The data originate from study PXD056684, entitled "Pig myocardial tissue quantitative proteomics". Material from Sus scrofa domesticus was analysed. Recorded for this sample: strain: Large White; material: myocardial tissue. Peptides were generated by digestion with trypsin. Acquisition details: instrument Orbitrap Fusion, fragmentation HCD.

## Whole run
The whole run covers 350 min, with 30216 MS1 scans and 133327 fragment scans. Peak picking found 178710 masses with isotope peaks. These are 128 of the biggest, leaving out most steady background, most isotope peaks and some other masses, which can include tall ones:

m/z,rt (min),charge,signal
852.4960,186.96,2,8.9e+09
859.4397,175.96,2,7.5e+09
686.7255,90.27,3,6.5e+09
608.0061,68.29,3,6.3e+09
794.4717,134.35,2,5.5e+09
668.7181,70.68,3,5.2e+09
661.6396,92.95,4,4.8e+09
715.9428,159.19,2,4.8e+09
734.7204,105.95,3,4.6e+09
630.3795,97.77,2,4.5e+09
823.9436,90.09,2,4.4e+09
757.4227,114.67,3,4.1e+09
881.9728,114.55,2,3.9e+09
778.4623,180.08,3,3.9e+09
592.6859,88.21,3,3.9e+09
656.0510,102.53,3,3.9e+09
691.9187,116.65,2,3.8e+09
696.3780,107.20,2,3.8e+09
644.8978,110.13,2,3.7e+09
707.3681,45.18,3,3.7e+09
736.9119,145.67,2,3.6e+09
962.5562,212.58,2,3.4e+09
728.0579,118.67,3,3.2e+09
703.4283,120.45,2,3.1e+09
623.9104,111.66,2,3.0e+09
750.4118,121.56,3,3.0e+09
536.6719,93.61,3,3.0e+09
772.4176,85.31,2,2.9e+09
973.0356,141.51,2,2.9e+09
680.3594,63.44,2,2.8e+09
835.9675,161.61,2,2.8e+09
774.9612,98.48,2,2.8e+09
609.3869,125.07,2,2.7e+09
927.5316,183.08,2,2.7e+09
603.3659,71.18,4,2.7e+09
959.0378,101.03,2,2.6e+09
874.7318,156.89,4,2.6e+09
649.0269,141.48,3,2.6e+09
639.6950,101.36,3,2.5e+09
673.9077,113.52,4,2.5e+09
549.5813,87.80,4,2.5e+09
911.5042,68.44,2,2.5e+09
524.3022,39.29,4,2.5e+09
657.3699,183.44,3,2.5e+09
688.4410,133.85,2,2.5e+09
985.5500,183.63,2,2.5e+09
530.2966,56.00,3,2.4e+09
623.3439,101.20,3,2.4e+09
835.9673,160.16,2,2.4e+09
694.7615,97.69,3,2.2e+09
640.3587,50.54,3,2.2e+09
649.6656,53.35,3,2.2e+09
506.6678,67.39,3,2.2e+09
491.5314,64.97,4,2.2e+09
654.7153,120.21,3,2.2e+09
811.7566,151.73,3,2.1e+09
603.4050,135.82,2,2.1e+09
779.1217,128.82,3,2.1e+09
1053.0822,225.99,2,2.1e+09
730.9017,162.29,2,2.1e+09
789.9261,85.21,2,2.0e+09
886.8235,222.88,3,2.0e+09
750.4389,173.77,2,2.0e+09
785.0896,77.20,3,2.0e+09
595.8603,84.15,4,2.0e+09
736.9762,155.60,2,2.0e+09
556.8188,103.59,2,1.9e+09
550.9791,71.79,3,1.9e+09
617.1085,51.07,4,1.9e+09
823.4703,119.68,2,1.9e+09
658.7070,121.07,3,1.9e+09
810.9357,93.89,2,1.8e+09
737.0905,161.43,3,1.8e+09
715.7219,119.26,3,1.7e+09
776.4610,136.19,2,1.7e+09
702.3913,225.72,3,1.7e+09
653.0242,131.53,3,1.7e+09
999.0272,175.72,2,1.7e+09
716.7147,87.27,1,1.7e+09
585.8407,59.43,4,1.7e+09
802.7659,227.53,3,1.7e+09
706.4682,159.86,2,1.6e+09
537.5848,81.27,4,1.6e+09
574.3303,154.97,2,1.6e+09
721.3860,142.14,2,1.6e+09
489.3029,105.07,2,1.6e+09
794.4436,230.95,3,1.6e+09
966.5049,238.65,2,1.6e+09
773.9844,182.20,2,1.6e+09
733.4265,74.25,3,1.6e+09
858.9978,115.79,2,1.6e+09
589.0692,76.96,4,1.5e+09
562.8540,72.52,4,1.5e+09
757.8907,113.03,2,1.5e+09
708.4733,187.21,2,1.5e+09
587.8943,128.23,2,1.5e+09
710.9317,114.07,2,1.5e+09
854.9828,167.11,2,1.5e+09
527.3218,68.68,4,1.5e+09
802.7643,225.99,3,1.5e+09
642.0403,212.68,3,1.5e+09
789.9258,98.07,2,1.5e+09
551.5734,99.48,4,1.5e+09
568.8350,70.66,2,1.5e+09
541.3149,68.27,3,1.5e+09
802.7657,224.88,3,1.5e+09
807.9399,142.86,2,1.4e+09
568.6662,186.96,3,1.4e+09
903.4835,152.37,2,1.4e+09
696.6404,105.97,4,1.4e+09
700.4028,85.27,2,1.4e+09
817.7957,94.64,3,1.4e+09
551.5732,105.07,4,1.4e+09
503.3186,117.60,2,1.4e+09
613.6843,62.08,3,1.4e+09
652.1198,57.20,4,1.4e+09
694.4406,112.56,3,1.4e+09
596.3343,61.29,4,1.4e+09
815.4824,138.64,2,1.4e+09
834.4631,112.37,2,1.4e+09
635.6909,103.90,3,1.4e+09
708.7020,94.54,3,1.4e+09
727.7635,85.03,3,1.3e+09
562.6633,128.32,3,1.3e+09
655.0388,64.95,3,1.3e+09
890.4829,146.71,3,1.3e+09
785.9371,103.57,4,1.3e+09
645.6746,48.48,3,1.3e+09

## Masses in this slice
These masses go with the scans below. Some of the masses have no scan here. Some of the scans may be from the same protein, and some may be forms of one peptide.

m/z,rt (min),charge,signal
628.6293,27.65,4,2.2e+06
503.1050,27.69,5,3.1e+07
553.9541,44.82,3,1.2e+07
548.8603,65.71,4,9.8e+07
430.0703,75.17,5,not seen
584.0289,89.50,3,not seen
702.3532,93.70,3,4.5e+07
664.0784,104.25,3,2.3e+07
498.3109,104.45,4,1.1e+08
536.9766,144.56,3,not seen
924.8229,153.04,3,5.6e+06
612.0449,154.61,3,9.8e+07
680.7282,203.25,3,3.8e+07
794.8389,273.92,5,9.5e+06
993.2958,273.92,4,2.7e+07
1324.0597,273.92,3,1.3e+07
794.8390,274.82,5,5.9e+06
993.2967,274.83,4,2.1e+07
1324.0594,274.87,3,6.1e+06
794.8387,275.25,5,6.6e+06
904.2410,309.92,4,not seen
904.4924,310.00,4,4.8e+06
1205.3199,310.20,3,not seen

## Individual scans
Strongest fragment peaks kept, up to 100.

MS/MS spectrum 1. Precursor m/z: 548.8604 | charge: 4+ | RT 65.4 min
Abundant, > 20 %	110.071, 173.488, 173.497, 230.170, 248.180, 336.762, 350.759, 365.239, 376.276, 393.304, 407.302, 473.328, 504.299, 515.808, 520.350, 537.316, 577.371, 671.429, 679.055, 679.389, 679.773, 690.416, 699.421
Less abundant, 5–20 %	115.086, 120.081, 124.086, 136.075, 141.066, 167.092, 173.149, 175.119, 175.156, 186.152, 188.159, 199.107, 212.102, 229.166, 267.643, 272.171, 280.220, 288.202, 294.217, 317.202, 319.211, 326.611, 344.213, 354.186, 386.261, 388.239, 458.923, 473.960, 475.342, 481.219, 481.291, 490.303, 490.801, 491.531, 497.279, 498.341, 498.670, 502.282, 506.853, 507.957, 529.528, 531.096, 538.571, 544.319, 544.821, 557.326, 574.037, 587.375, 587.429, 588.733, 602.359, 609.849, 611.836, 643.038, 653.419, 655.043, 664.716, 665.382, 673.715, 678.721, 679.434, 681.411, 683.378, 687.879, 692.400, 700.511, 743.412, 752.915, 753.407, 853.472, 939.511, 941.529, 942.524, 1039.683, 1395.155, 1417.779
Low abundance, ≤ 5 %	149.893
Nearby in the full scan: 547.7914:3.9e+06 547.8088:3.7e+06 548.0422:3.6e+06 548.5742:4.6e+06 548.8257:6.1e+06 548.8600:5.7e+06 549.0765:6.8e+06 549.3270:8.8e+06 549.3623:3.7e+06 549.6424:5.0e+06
Candidate: [TMT6plex]-K[TMT6plex]LLPEPK[TMT6plex]PEPK[TMT6plex] [99%]
From: Titin (A0A8D1CN76)
Identified fragments: whole tag 230.170, b1++ 294.217, b2++ 350.759, y1 376.276, b3++ 407.302, y2 473.328, b7+++ 498.670, b5++ 520.350, b9+++ 574.037, y6++ 577.371, b1 587.429, y4-H2O 681.411, y8++ 690.416, y4 699.421, b2 700.511, b5 1039.683

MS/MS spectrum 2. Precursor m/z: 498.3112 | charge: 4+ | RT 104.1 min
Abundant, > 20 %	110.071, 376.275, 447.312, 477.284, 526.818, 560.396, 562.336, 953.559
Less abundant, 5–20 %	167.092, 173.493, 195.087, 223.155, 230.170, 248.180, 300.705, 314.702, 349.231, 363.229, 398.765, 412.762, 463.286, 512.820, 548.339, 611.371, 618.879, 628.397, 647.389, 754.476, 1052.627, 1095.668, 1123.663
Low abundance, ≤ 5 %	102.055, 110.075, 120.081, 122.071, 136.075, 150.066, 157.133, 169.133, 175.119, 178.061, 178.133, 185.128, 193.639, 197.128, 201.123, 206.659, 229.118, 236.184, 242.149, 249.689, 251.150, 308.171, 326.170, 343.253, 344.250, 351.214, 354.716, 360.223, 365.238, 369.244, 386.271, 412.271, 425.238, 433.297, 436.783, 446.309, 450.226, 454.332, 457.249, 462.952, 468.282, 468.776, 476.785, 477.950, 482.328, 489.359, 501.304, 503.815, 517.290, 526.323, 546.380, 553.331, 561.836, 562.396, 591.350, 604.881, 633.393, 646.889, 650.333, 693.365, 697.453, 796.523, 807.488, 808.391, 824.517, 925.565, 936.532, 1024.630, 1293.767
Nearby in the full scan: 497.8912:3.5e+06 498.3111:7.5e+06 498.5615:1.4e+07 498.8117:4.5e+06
Candidate: [TMT6plex]-RIEPVEVALGHLAK[TMT6plex] [99%]
From: Titin (A0A8D1CN76)
Identified fragments: immonium E 102.055, immonium H 110.071, AL-CO internal 157.133, GH-CO internal 167.092, PV-CO internal 169.133, AL internal 185.128, b1++ 193.639, GH internal 195.087, PV internal 197.128, VE-CO internal 201.123, HL-CO internal 223.155, VE internal 229.118, whole tag 230.170, ALG internal 242.149, HL internal 251.150, LGH internal 308.171, b3++ 314.702, EPV internal 326.170, y4++ 349.231, b4-NH3++ 354.716, b4++ 363.229, y1 376.275, b1 386.271, b5++ 412.762, PVEV internal 425.238, y2 447.312, b6-H2O++ 468.282, b6++ 477.284, b2-NH3 482.328, b7++ 526.818, b8-H2O++ 553.331, y3 560.396, b8++ 562.336, b3-NH3 611.371, b9++ 618.879, b3 628.397, y10++ 633.393, b10++ 647.389, y4 697.453, y5 754.476, a5 796.523, b5-NH3 807.488, b5 824.517, a6 925.565, b6-NH3 936.532, b6 953.559, a7 1024.630, b7 1052.627, a8 1095.668, b8 1123.663, b10 1293.767

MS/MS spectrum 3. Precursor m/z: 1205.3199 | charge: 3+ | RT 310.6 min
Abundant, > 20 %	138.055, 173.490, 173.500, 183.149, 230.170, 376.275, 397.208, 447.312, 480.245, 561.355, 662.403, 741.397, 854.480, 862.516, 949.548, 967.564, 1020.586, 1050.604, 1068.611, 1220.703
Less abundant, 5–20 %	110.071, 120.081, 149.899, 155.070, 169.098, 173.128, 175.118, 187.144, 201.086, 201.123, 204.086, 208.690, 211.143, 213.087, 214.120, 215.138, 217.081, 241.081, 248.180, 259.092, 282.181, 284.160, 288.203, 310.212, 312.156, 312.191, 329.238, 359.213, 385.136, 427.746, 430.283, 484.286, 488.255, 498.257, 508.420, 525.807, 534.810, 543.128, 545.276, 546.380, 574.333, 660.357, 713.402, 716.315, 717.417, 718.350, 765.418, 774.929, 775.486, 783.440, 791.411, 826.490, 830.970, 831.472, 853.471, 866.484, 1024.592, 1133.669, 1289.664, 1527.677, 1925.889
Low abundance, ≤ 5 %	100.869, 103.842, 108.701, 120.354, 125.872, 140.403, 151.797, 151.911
Candidate: [TMT6plex]-EEGPVILTPLADTIAEEGDTISLASSITNAK[TMT6plex] [99%]
From: Titin (A0A8D1CN76)
Identified fragments: IS-CO internal 173.128, PL-CO internal 183.149, LT-CO internal 187.144, AE internal 201.086, IS internal 201.123, PL internal 211.143, LT internal 215.138, DT internal 217.081, whole tag 230.170, EE-H2O internal 241.081, EE internal 259.092, PLA internal 282.181, PVI internal 310.212, LTP internal 312.191, b1 359.213, y1 376.275, PLAD internal 397.208, y2-NH3 430.283, y2 447.312, b2 488.255, PLADT internal 498.257, b3 545.276, y3 561.355, y4 662.403, a5 713.402, b5 741.397, y5 775.486, a6 826.490, b6 854.480, y6 862.516, y7 949.548, b7 967.564, y8 1020.586, b8-H2O 1050.604, b8 1068.611, y9 1133.669, y10 1220.703

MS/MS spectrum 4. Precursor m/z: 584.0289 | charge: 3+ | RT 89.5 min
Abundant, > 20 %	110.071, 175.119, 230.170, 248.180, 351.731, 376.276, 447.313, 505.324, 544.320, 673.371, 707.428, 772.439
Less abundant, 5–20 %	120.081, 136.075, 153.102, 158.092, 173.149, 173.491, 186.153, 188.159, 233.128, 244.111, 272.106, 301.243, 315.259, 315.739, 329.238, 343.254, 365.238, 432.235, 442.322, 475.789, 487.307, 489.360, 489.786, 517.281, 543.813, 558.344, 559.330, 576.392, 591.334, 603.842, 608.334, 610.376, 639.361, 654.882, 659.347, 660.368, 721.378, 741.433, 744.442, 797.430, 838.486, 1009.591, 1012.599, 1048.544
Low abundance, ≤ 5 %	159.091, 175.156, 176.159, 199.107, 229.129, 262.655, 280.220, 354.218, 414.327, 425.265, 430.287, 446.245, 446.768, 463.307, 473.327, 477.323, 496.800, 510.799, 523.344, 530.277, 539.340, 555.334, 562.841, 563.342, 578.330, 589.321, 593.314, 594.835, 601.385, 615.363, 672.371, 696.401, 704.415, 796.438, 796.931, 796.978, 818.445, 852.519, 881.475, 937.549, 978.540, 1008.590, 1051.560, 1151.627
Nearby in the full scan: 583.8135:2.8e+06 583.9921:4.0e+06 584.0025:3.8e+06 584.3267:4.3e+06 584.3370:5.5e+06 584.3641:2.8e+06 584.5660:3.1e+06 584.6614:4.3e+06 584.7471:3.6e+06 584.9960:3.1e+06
Candidate: [TMT6plex]-LVPSDEK[TMT6plex]FK[TMT6plex] [90%]
From: Titin (A0A8D1CN76)
Identified fragments: immonium F 120.081, whole tag 230.170, a1 315.259, b1 343.254, y1 376.276, a2 414.327, b2 442.322, y4++ 505.324, y2 523.344, y5++ 562.841, y7++ 654.882, y8++ 704.415, b5 741.433

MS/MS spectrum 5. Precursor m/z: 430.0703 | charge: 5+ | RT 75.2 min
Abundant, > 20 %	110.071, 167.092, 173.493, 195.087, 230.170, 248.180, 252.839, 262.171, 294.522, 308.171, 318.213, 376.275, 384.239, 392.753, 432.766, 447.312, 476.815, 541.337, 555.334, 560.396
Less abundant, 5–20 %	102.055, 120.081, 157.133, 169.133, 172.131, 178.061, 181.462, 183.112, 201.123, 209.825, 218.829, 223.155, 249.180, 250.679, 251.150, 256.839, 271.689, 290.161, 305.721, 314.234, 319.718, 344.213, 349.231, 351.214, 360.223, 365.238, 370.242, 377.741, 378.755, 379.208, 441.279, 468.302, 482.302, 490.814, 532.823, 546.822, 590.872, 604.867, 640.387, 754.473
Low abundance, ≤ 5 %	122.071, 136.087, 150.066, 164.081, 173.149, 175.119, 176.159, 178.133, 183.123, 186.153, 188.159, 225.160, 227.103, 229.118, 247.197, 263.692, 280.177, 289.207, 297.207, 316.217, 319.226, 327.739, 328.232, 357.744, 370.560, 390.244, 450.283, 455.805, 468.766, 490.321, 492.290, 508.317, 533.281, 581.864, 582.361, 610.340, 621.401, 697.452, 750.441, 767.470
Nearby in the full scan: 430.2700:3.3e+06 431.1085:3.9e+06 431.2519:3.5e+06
Against scan 2, this peptide measures about 156.10 Da heavier. Recurring here: that scan's y1, y2, y3, y4, y4++ and y5. Moved by the same mass, divided by the ion's charge: scan 2's b1++ to 271.689 (b2++ here), b3++ to 392.753 (b4++ here), b4++ to 441.279 (b5++ here), b5++ to 490.814 (b6++ here), b6++ to 555.334 (b7++ here).
Candidate: [TMT6plex]-RRIEPVEVALGHLAK[TMT6plex] [99%]
From: Titin (A0A8D1CN76)
Identified fragments: immonium E 102.055, immonium H 110.071, GH-CO internal 167.092, b2+++ 181.462, GH internal 195.087, VE-CO internal 201.123, HL-CO internal 223.155, EP internal 227.103, VE internal 229.118, whole tag 230.170, HL internal 251.150, b4+++ 262.171, b2++ 271.689, b5+++ 294.522, LGH internal 308.171, b3-H2O++ 319.226, b3-NH3++ 319.718, b3++ 328.232, y4++ 349.231, b7+++ 370.560, y1 376.275, y5++ 377.741, ALGH internal 379.208, b4-NH3++ 384.239, b4++ 392.753, b5-NH3++ 432.766, b5++ 441.279, y2 447.312, b6-NH3++ 482.302, b6++ 490.814, b7-NH3++ 546.822, b7++ 555.334, y3 560.396, b8++ 604.867, b9++ 640.387, y4 697.452, y5 754.473, b4-NH3 767.470

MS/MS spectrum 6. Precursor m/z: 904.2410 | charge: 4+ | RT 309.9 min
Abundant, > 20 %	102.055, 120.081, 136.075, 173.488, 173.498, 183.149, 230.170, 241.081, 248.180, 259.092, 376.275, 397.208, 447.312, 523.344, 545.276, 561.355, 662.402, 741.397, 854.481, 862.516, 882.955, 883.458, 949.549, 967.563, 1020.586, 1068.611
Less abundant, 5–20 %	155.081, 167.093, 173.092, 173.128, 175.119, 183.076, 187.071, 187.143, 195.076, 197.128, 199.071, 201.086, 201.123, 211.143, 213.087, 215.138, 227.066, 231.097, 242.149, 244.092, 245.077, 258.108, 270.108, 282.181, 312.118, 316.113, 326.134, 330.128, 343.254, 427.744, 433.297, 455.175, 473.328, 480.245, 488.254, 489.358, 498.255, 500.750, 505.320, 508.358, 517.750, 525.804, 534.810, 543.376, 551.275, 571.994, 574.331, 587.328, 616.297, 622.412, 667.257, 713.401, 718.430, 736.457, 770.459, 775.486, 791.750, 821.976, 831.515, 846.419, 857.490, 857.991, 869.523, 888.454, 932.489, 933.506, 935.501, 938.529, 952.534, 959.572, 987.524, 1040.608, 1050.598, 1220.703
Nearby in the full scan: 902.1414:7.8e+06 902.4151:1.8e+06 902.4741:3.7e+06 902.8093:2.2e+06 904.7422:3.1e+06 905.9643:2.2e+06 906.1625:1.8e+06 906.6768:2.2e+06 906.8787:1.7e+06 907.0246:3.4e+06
Same neutral mass as scan 3, in a different charge state. The peaks in common include that scan's y2, y3, y4, y5, y6, y7, y8 and y10.
Candidate: [TMT6plex]-EEGPVILTPLADTIAEEGDTISLASSITNAK[TMT6plex] [99%]
From: Titin (A0A8D1CN76)
Identified fragments: immonium E 102.055, whole tag 230.170, PLA internal 282.181, AEE-H2O internal 312.118, EEG internal 316.113, AEE internal 330.128, y1 376.275, PLAD internal 397.208, y2 447.312, b2 488.254, PLADT internal 498.255, b3 545.276, y3 561.355, y4 662.402, a5 713.401, b5 741.397, y5 775.486, b6 854.481, y6 862.516, y7 949.549, b7 967.563, y8 1020.586, b8-H2O 1050.598, b8 1068.611, y10 1220.703

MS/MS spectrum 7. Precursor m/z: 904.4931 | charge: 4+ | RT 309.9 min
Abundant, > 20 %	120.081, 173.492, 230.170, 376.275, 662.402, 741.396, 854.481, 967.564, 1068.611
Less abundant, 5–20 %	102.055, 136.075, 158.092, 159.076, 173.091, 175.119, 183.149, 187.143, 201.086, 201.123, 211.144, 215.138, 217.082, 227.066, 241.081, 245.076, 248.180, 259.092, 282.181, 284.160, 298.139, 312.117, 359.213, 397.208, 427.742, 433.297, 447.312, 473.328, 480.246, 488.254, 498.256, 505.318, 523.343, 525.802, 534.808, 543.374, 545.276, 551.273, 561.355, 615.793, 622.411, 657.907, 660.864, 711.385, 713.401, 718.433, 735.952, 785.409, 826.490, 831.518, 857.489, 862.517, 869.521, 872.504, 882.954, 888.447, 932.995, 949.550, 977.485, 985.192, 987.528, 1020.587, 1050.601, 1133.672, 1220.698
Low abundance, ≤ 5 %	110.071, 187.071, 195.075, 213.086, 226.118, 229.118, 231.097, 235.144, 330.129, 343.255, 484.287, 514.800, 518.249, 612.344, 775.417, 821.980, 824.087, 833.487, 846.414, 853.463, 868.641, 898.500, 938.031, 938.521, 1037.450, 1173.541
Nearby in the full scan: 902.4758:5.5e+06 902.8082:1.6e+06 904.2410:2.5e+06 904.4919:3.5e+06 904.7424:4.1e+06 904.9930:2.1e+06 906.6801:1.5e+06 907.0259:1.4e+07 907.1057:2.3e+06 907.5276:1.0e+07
Candidate: [TMT6plex]-EEGPVILTPLADTIAEEGDTISLASSITNAK[TMT6plex] with an M+1 precursor [99%]
From: Titin (A0A8D1CN76)
Identified fragments: immonium E 102.055, whole tag 230.170, PLA internal 282.181, AEE-H2O internal 312.117, AEE internal 330.129, b1 359.213, y1 376.275, PLAD internal 397.208, y2 447.312, b2 488.254, PLADT internal 498.256, b3 545.276, y3 561.355, y4 662.402, a5 713.401, b5 741.396, a6 826.490, b6 854.481, y6 862.517, y16++ 932.995, y7 949.550, b7 967.564, y8 1020.587, b8-H2O 1050.601, b8 1068.611, y9 1133.672, y10 1220.698

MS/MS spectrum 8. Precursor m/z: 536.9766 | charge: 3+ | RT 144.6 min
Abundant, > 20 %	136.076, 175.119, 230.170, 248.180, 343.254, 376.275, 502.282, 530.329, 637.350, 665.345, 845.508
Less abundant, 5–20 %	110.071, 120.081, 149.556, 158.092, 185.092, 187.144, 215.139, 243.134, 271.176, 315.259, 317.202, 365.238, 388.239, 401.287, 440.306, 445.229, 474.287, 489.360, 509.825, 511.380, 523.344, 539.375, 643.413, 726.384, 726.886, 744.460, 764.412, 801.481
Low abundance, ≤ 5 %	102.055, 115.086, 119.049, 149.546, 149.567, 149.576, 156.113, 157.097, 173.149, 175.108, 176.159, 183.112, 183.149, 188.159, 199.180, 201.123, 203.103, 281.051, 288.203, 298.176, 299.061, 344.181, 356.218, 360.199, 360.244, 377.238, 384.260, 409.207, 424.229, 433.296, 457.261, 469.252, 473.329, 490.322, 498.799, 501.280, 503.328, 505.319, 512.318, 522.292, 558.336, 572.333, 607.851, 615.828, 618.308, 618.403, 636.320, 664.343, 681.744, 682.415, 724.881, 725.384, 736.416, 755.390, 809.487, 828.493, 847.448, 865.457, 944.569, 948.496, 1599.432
Candidate: [TMT6plex]-SANYVTTLEILR [99%]
From: Titin (A0A8D1CN76)
Identified fragments: immonium E 102.055, immonium Y 136.076, y1-NH3 158.092, TT-CO internal 175.108, y1 175.119, VT-H2O internal 183.112, TT-H2O internal 185.092, TL-CO internal 187.144, VT internal 201.123, TT internal 203.103, TL internal 215.139, whole tag 230.170, LE internal 243.134, y2-NH3 271.176, y2 288.203, b1 317.202, TLE internal 344.181, LEI internal 356.218, a2 360.244, y3-NH3 384.260, b2 388.239, y3 401.287, TTLE internal 445.229, a3 474.287, b3 502.282, y4-H2O 512.318, y4 530.329, a4 637.350, y5 643.413, b4 665.345, a5 736.416, y6 744.460, b5 764.412, y7 845.508, b6-H2O 847.448, b6 865.457, y8 944.569, b7-H2O 948.496

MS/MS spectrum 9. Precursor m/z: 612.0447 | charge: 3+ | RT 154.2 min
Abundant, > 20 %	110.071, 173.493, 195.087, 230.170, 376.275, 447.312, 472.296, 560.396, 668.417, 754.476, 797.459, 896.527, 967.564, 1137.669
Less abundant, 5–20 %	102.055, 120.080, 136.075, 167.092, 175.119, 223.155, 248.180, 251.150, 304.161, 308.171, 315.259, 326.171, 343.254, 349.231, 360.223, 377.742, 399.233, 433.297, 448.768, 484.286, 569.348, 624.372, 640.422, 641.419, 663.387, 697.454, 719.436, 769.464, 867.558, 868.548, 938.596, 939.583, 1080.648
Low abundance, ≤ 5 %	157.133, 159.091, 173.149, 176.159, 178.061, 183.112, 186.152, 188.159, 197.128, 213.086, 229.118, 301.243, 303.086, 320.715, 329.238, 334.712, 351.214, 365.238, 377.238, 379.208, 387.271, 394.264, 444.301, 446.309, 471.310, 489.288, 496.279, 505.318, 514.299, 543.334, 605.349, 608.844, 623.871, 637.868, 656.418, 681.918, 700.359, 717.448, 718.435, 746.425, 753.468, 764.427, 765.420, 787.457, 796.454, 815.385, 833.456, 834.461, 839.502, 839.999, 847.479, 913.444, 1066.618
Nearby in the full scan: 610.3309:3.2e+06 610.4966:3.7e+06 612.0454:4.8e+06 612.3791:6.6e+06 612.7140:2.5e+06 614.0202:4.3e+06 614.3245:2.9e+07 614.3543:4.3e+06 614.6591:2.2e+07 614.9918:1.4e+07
Relative to scan 2, this peptide measures about 156.10 Da lighter. Recurring here: scan 2's y1, y2, y3, y4, y4++ and y5. Shifted by that mass: scan 2's b3 to 472.296 (b2 here), b5 to 668.417 (b4 here), b6 to 797.459 (b5 here), b7 to 896.527 (b6 here), b8 to 967.564 (b7 here).
Candidate: [TMT6plex]-IEPVEVALGHLAK[TMT6plex] [99%]
From: Titin (A0A8D1CN76)
Identified fragments: immonium E 102.055, immonium H 110.071, GH-CO internal 167.092, GH internal 195.087, PV internal 197.128, HL-CO internal 223.155, VE internal 229.118, whole tag 230.170, HL internal 251.150, LGH internal 308.171, a1 315.259, EPV internal 326.171, b1 343.254, y4++ 349.231, y1 376.275, y5++ 377.742, ALGH internal 379.208, a2 444.301, y2 447.312, b2 472.296, PVEVA internal 496.279, y3 560.396, b3 569.348, b10++ 637.868, a4 640.422, b4 668.417, y11++ 681.918, y4 697.454, y5 754.476, a5 769.464, b5 797.459, y6 867.558, b6 896.527, y7 938.596, b7 967.564, b8 1080.648, b9 1137.669

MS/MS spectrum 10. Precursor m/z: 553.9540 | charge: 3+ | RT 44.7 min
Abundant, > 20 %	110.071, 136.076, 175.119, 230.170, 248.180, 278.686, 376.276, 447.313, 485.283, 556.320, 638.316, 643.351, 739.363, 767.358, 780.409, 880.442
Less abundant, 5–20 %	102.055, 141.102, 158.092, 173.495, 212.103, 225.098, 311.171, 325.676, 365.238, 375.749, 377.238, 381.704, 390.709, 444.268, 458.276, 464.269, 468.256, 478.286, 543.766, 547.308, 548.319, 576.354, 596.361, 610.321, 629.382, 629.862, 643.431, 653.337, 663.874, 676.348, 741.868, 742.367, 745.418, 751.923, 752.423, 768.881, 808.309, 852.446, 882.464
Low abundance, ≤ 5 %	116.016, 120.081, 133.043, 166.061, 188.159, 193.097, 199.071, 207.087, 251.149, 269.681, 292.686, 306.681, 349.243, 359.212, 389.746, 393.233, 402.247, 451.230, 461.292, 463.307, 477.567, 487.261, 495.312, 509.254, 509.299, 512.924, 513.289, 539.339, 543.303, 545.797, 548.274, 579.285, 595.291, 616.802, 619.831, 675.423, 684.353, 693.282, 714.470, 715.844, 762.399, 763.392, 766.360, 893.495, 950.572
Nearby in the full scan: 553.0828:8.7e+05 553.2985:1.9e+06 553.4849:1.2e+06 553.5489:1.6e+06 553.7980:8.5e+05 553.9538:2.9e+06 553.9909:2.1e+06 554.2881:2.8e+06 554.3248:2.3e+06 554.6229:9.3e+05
Candidate: [TMT6plex]-FTC[Carbamidomethyl]EIHSAPNVR [99%]
From: Titin (A0A8D1CN76)
Identified fragments: immonium E 102.055, immonium H 110.071, immonium F 120.081, immonium C(cam) 133.043, y1-NH3 158.092, y1 175.119, HS-H2O internal 207.087, PN internal 212.103, HS internal 225.098, whole tag 230.170, IH internal 251.149, PNV internal 311.171, a1 349.243, b1 377.238, y7-H2O++ 381.704, y7++ 390.709, y4-NH3 468.256, b2 478.286, y4 485.283, b6++ 509.254, b7-H2O++ 543.766, precursor-NH3+++ 548.274, y5 556.320, b8-H2O++ 579.285, a3 610.321, b3 638.316, y6 643.351, a4 739.363, y7-H2O 762.399, b4 767.358, y7 780.409, a5 852.446, b5 880.442, y8 893.495

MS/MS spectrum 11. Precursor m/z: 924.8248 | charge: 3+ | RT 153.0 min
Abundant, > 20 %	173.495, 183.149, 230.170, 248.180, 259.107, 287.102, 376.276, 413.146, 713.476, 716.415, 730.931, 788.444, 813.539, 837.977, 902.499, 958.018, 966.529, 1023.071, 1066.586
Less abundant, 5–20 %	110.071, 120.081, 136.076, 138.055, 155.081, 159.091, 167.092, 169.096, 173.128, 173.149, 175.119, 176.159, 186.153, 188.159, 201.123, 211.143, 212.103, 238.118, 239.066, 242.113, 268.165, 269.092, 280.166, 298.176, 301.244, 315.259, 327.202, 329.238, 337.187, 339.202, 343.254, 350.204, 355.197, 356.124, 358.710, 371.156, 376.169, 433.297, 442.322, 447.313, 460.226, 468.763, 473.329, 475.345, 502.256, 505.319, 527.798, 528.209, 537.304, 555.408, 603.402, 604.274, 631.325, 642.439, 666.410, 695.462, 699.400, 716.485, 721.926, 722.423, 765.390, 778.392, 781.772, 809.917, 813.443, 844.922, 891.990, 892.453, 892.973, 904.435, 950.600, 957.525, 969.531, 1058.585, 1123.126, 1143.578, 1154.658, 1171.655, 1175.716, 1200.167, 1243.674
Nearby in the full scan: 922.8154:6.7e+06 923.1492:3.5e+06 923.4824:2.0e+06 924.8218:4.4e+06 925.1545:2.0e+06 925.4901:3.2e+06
Candidate: [TMT6plex]-ASNEFGSVSC[Carbamidomethyl]TATLTVTVPGGEK[TMT6plex] with an M+2 precursor [40%]; none of these [60%]
From: Titin (A0A8D1CN76), if the peptide is right
Identified fragments: immonium F 120.081, whole tag 230.170, y5++ 358.710, y1 376.276, y2 505.319, b4 631.325, y5 716.415, b5 778.392, b7-H2O 904.435

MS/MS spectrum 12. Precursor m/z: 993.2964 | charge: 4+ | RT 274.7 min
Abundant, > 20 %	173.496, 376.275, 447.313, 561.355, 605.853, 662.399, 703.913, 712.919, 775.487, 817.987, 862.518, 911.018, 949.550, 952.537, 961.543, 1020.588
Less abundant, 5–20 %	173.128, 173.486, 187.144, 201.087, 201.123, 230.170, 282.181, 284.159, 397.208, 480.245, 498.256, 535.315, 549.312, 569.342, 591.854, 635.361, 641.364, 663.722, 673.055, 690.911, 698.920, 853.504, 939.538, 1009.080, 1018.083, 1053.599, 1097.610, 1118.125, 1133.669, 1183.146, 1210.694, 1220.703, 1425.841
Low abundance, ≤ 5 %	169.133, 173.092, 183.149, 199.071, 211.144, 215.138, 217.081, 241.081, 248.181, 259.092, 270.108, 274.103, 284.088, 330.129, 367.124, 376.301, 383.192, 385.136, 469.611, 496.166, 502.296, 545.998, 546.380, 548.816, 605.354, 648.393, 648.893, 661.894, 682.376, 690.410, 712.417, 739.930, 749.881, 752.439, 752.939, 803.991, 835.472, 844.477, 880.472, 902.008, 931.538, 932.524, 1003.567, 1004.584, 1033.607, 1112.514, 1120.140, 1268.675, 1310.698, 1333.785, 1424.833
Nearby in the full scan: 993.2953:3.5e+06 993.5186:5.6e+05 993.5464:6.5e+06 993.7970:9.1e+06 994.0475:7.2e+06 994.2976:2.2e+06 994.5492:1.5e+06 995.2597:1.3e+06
Against scan 3, this peptide measures about 356.22 Da heavier. Recurring here: that scan's y3, y4, y5, y6, y7, y8, y9 and y10. Shifted by that mass: that scan's b2 to 844.477 (b5 here), b5 to 1097.610 (b8 here), b6 to 1210.694 (b9 here), b8 to 1424.833 (b11 here).
Candidate: [TMT6plex]-SLREEGPVILTPLADTIAEEGDTISLASSITNAK[TMT6plex] [99%]
From: Titin (A0A8D1CN76)
Identified fragments: AE-CO internal 173.092, IS-CO internal 173.128, PL-CO internal 183.149, LT-CO internal 187.144, DT-H2O internal 199.071, AE internal 201.087, IS internal 201.123, PL internal 211.144, LT internal 215.138, DT internal 217.081, whole tag 230.170, EE-H2O internal 241.081, EE internal 259.092, GDT internal 274.103, PLA internal 282.181, AEE internal 330.129, y1 376.275, EGPV internal 383.192, PLAD internal 397.208, y2 447.313, PLADT internal 498.256, b8++ 549.312, y3 561.355, b9++ 605.853, y4 662.399, b11-H2O++ 703.913, b11++ 712.919, b12-H2O++ 752.439, b12-H2O++ isotope 752.939, y5 775.487, b13++ 817.987, b5 844.477, b14++ 853.504, y6 862.518, b15-H2O++ 902.008, b15++ 911.018, y7-H2O 931.538, y7-NH3 932.524, y7 949.550, b16-H2O++ 952.537, b16++ 961.543, y8-NH3 1003.567, b17-H2O++ 1009.080, b17++ 1018.083, y8 1020.588, b18++ 1053.599, b8 1097.610, b19++ 1118.125, y9 1133.669, b9 1210.694, y10 1220.703, b22++ 1268.675, y11 1333.785, b11 1424.833, b11 isotope 1425.841

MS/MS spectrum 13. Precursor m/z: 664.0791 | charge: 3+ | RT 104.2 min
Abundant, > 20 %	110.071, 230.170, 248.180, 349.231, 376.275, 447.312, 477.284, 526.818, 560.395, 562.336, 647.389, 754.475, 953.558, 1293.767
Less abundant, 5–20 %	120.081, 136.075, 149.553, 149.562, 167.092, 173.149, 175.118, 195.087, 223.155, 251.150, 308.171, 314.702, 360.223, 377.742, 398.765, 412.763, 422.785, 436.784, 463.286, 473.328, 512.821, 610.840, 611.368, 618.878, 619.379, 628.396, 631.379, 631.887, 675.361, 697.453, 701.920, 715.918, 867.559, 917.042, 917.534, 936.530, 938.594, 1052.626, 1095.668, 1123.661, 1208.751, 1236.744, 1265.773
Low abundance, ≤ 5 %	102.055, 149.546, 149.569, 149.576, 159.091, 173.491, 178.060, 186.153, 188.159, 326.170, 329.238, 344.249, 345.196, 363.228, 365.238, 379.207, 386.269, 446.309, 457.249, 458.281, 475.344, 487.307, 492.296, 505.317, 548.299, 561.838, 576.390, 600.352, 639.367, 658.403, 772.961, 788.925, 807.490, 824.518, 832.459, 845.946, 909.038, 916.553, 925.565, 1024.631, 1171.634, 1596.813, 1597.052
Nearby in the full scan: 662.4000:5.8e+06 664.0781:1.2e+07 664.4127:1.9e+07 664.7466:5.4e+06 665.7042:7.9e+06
Same neutral mass as scan 2, in a different charge state and at about the same time. The peaks in common include that scan's b10, b10++, y1, y2, y3, y4, y4++ and y5.
Candidate: [TMT6plex]-RIEPVEVALGHLAK[TMT6plex] [99%]
From: Titin (A0A8D1CN76)
Identified fragments: immonium E 102.055, immonium H 110.071, GH-CO internal 167.092, GH internal 195.087, HL-CO internal 223.155, whole tag 230.170, HL internal 251.150, LGH internal 308.171, b3++ 314.702, EPV internal 326.170, y4++ 349.231, b4++ 363.228, y1 376.275, y5++ 377.742, ALGH internal 379.207, b1 386.269, b5++ 412.763, y2 447.312, b6++ 477.284, b7++ 526.818, y3 560.395, b8++ 562.336, b3-NH3 611.368, b9++ 618.878, b9++ isotope 619.379, b3 628.396, b10++ 647.389, precursor-NH3+++ 658.403, y4 697.453, b11++ 715.918, y5 754.475, b5-NH3 807.490, b5 824.518, y6 867.559, a6 925.565, b6-NH3 936.530, y7 938.594, b6 953.558, a7 1024.631, b7 1052.626, a8 1095.668, b8 1123.661, a9 1208.751, b9 1236.744, y10 1265.773, b10 1293.767

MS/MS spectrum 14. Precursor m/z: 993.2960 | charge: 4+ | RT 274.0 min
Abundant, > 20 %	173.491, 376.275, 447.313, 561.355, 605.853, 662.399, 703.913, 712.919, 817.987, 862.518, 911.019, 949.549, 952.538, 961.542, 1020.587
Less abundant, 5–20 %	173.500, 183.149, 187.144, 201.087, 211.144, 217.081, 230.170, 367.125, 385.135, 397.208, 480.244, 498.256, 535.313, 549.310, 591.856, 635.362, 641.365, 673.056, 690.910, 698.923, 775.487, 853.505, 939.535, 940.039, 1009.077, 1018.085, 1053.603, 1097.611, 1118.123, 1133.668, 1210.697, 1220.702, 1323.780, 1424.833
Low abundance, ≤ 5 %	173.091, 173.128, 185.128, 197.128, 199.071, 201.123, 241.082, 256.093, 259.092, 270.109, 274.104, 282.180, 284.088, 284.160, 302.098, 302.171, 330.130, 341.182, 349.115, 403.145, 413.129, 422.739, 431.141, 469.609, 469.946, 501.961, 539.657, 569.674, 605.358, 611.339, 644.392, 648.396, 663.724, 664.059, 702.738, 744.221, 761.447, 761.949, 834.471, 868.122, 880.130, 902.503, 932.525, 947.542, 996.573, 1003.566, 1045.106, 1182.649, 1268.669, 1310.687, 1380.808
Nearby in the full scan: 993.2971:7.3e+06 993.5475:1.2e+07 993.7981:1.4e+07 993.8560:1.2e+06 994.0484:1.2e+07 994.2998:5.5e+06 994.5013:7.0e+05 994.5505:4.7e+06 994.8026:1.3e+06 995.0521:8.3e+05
The same precursor as scan 12. Recurring here: scan 12's y3, y4, y5, y6, y7, y8, y9 and y10.
Candidate: [TMT6plex]-SLREEGPVILTPLADTIAEEGDTISLASSITNAK[TMT6plex] [99%]
From: Titin (A0A8D1CN76)
Identified fragments: AE-CO internal 173.091, IS-CO internal 173.128, PL-CO internal 183.149, LA internal 185.128, PV internal 197.128, DT-H2O internal 199.071, AE internal 201.087, IS internal 201.123, PL internal 211.144, DT internal 217.081, whole tag 230.170, EE-H2O internal 241.082, GDT-H2O internal 256.093, EE internal 259.092, GDT internal 274.104, PLA internal 282.180, EGD-H2O internal 284.088, TIS-H2O internal 284.160, EGD internal 302.098, TIS internal 302.171, AEE internal 330.130, y1 376.275, PLAD internal 397.208, EGDT internal 403.145, b5++ 422.739, EEGD internal 431.141, y2 447.313, PLADT internal 498.256, b8++ 549.310, y3 561.355, b9++ 605.853, PLADTI internal 611.339, y4-H2O 644.392, y4 662.399, b11-H2O++ 703.913, b11++ 712.919, b12++ 761.447, b12++ isotope 761.949, y5 775.487, b13++ 817.987, b14++ 853.505, y6 862.518, b15-NH3++ 902.503, b15++ 911.019, y7-NH3 932.525, y7 949.549, b16-H2O++ 952.538, b16++ 961.542, y8-NH3 1003.566, b17-H2O++ 1009.077, b17++ 1018.085, y8 1020.587, b18++ 1053.603, b8 1097.611, b19++ 1118.123, y9 1133.668, b20++ 1182.649, b9 1210.697, y10 1220.702, b22++ 1268.669, b23-NH3++ 1310.687, b10 1323.780, b11 1424.833

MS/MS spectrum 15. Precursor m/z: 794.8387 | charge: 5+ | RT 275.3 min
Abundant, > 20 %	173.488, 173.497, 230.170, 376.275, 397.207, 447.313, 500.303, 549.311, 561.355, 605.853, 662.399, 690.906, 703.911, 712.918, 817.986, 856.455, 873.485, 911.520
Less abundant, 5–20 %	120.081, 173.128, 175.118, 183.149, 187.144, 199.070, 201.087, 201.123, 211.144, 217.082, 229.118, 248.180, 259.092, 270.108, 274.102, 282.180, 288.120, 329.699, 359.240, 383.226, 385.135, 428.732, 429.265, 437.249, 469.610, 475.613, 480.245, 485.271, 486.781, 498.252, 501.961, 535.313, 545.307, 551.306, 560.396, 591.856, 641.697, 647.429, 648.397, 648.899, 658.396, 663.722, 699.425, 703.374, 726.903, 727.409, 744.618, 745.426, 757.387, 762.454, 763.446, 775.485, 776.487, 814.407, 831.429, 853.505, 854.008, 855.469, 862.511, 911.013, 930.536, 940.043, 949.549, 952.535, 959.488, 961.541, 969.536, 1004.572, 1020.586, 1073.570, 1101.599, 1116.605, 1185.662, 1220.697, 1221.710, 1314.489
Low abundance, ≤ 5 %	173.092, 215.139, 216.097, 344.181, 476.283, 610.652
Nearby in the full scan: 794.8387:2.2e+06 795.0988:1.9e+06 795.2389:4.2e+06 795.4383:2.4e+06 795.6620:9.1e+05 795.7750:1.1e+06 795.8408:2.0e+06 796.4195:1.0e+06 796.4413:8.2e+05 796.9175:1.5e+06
Same neutral mass as scan 12, at another charge. The peaks in common include scan 12's y2, y3, y4, y5, y6, y7, y8 and y10.
Candidate: [TMT6plex]-SLREEGPVILTPLADTIAEEGDTISLASSITNAK[TMT6plex] [90%]
From: Titin (A0A8D1CN76)
Identified fragments: AE-CO internal 173.092, IS-CO internal 173.128, PL-CO internal 183.149, LT-CO internal 187.144, DT-H2O internal 199.070, AE internal 201.087, IS internal 201.123, PL internal 211.144, LT internal 215.139, TN internal 216.097, DT internal 217.082, whole tag 230.170, EE internal 259.092, ADT-H2O internal 270.108, GDT internal 274.102, PLA internal 282.180, ADT internal 288.120, y1 376.275, TPLA internal 383.226, PLAD internal 397.207, y2 447.313, PLADT internal 498.252, b8++ 549.311, y3 561.355, b9++ 605.853, y11-H2O++ 658.396, y4 662.399, b11-H2O++ 703.911, b11++ 712.918, y5 775.485, b13++ 817.986, b14++ 853.505, b14++ isotope 854.008, y6 862.511, b15++ 911.013, y7 949.549, b16-H2O++ 952.535, b16++ 961.541, y8 1020.586, y10 1220.697, y10 isotope 1221.710
Probably co-isolated: [TMT6plex]-QAAPC[Carbamidomethyl]VLFFDELDSIAK[TMT6plex] [z=3] - b2 429.265, b3 500.303, y3 560.396, y4 647.429, b5 757.387, y5 762.454, b6 856.455, b7 969.536, b8 1116.605

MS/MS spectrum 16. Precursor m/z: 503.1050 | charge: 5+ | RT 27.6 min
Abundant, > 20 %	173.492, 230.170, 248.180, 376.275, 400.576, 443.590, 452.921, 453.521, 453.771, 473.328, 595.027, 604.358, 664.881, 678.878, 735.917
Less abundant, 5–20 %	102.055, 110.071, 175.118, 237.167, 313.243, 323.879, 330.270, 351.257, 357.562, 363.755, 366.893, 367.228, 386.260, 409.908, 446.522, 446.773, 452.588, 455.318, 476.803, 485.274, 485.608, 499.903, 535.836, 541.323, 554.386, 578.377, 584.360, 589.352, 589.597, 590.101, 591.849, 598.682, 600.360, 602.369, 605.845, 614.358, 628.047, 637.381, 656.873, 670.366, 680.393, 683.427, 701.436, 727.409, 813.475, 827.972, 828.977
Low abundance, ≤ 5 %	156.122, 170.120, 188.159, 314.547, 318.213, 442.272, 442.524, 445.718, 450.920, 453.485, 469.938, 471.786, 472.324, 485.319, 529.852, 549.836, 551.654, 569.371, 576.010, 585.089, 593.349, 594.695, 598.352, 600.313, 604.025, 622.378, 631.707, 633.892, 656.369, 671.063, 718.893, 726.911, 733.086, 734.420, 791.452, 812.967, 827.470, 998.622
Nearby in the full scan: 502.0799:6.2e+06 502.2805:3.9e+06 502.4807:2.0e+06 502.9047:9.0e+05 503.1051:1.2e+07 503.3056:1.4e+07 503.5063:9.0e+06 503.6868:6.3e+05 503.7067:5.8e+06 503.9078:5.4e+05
Candidate: [TMT6plex]-K[TMT6plex]RPEEEEPK[TMT6plex]VEPK[TMT6plex] [99%]
From: Titin (A0A8D1CN76)
Identified fragments: immonium E 102.055, whole tag 230.170, y2++ 237.167, b4+++ 323.879, b2-NH3++ 363.755, b5+++ 366.893, b5+++ isotope 367.228, y1 376.275, b6+++ 409.908, b7+++ 452.921, y2-H2O 455.318, y2 473.328, b4-NH3++ 476.803, b8+++ 485.274, b4++ 485.319, b8+++ isotope 485.608, y5++ 529.852, b5-NH3++ 541.323, b5++ 549.836, PK[TMT6plex]V internal 554.386, y6-H2O++ 569.371, y6++ 578.377, y3-H2O 584.360, y3 602.369, b9+++ 604.358, b6-NH3++ 605.845, b6++ 614.358, y7-H2O++ 633.892, b10+++ 637.381, b7-NH3++ 670.366, b7++ 678.878, b11+++ 680.393, y4-H2O 683.427, y4 701.436, b8-NH3++ 718.893, b8++ 727.409

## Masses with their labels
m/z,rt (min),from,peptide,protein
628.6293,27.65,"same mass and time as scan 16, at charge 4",[TMT6plex]-K[TMT6plex]RPEEEEPK[TMT6plex]VEPK[TMT6plex],Titin (A0A8D1CN76)
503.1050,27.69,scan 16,[TMT6plex]-K[TMT6plex]RPEEEEPK[TMT6plex]VEPK[TMT6plex],Titin (A0A8D1CN76)
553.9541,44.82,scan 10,[TMT6plex]-FTC[Carbamidomethyl]EIHSAPNVR,Titin (A0A8D1CN76)
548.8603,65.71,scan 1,[TMT6plex]-K[TMT6plex]LLPEPK[TMT6plex]PEPK[TMT6plex],Titin (A0A8D1CN76)
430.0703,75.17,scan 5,[TMT6plex]-RRIEPVEVALGHLAK[TMT6plex],Titin (A0A8D1CN76)
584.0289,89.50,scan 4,[TMT6plex]-LVPSDEK[TMT6plex]FK[TMT6plex],Titin (A0A8D1CN76)
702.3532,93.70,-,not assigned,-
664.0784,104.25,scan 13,[TMT6plex]-RIEPVEVALGHLAK[TMT6plex],Titin (A0A8D1CN76)
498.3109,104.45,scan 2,[TMT6plex]-RIEPVEVALGHLAK[TMT6plex],Titin (A0A8D1CN76)
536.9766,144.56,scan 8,[TMT6plex]-SANYVTTLEILR,Titin (A0A8D1CN76)
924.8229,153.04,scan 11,[TMT6plex]-ASNEFGSVSC[Carbamidomethyl]TATLTVTVPGGEK[TMT6plex] with an M+2 precursor (only a guess),"Titin (A0A8D1CN76), if the peptide is right"
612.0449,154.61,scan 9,[TMT6plex]-IEPVEVALGHLAK[TMT6plex],Titin (A0A8D1CN76)
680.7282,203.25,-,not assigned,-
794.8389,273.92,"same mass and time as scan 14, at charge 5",[TMT6plex]-SLREEGPVILTPLADTIAEEGDTISLASSITNAK[TMT6plex],Titin (A0A8D1CN76)
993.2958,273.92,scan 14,[TMT6plex]-SLREEGPVILTPLADTIAEEGDTISLASSITNAK[TMT6plex],Titin (A0A8D1CN76)
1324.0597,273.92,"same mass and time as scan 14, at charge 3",[TMT6plex]-SLREEGPVILTPLADTIAEEGDTISLASSITNAK[TMT6plex],Titin (A0A8D1CN76)
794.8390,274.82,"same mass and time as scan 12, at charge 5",[TMT6plex]-SLREEGPVILTPLADTIAEEGDTISLASSITNAK[TMT6plex],Titin (A0A8D1CN76)
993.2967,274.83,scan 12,[TMT6plex]-SLREEGPVILTPLADTIAEEGDTISLASSITNAK[TMT6plex],Titin (A0A8D1CN76)
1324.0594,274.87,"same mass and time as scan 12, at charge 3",[TMT6plex]-SLREEGPVILTPLADTIAEEGDTISLASSITNAK[TMT6plex],Titin (A0A8D1CN76)
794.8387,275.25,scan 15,[TMT6plex]-SLREEGPVILTPLADTIAEEGDTISLASSITNAK[TMT6plex],Titin (A0A8D1CN76)
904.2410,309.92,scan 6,[TMT6plex]-EEGPVILTPLADTIAEEGDTISLASSITNAK[TMT6plex],Titin (A0A8D1CN76)
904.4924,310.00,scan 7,[TMT6plex]-EEGPVILTPLADTIAEEGDTISLASSITNAK[TMT6plex] with an M+1 precursor,Titin (A0A8D1CN76)
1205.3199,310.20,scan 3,[TMT6plex]-EEGPVILTPLADTIAEEGDTISLASSITNAK[TMT6plex],Titin (A0A8D1CN76)

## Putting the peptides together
- Scans 1, 2, 3, 4, 5, 6, 7, 8, 9, 10, 12, 13, 14, 15 and 16: 10 peptides of Titin (A0A8D1CN76). These scans cover residues 4330-4363, 4373-4381, 4434-4460, 4480-4491, 4530-4540 and 4551-4563 of its 27023 residues. Scan 11 may belong here too.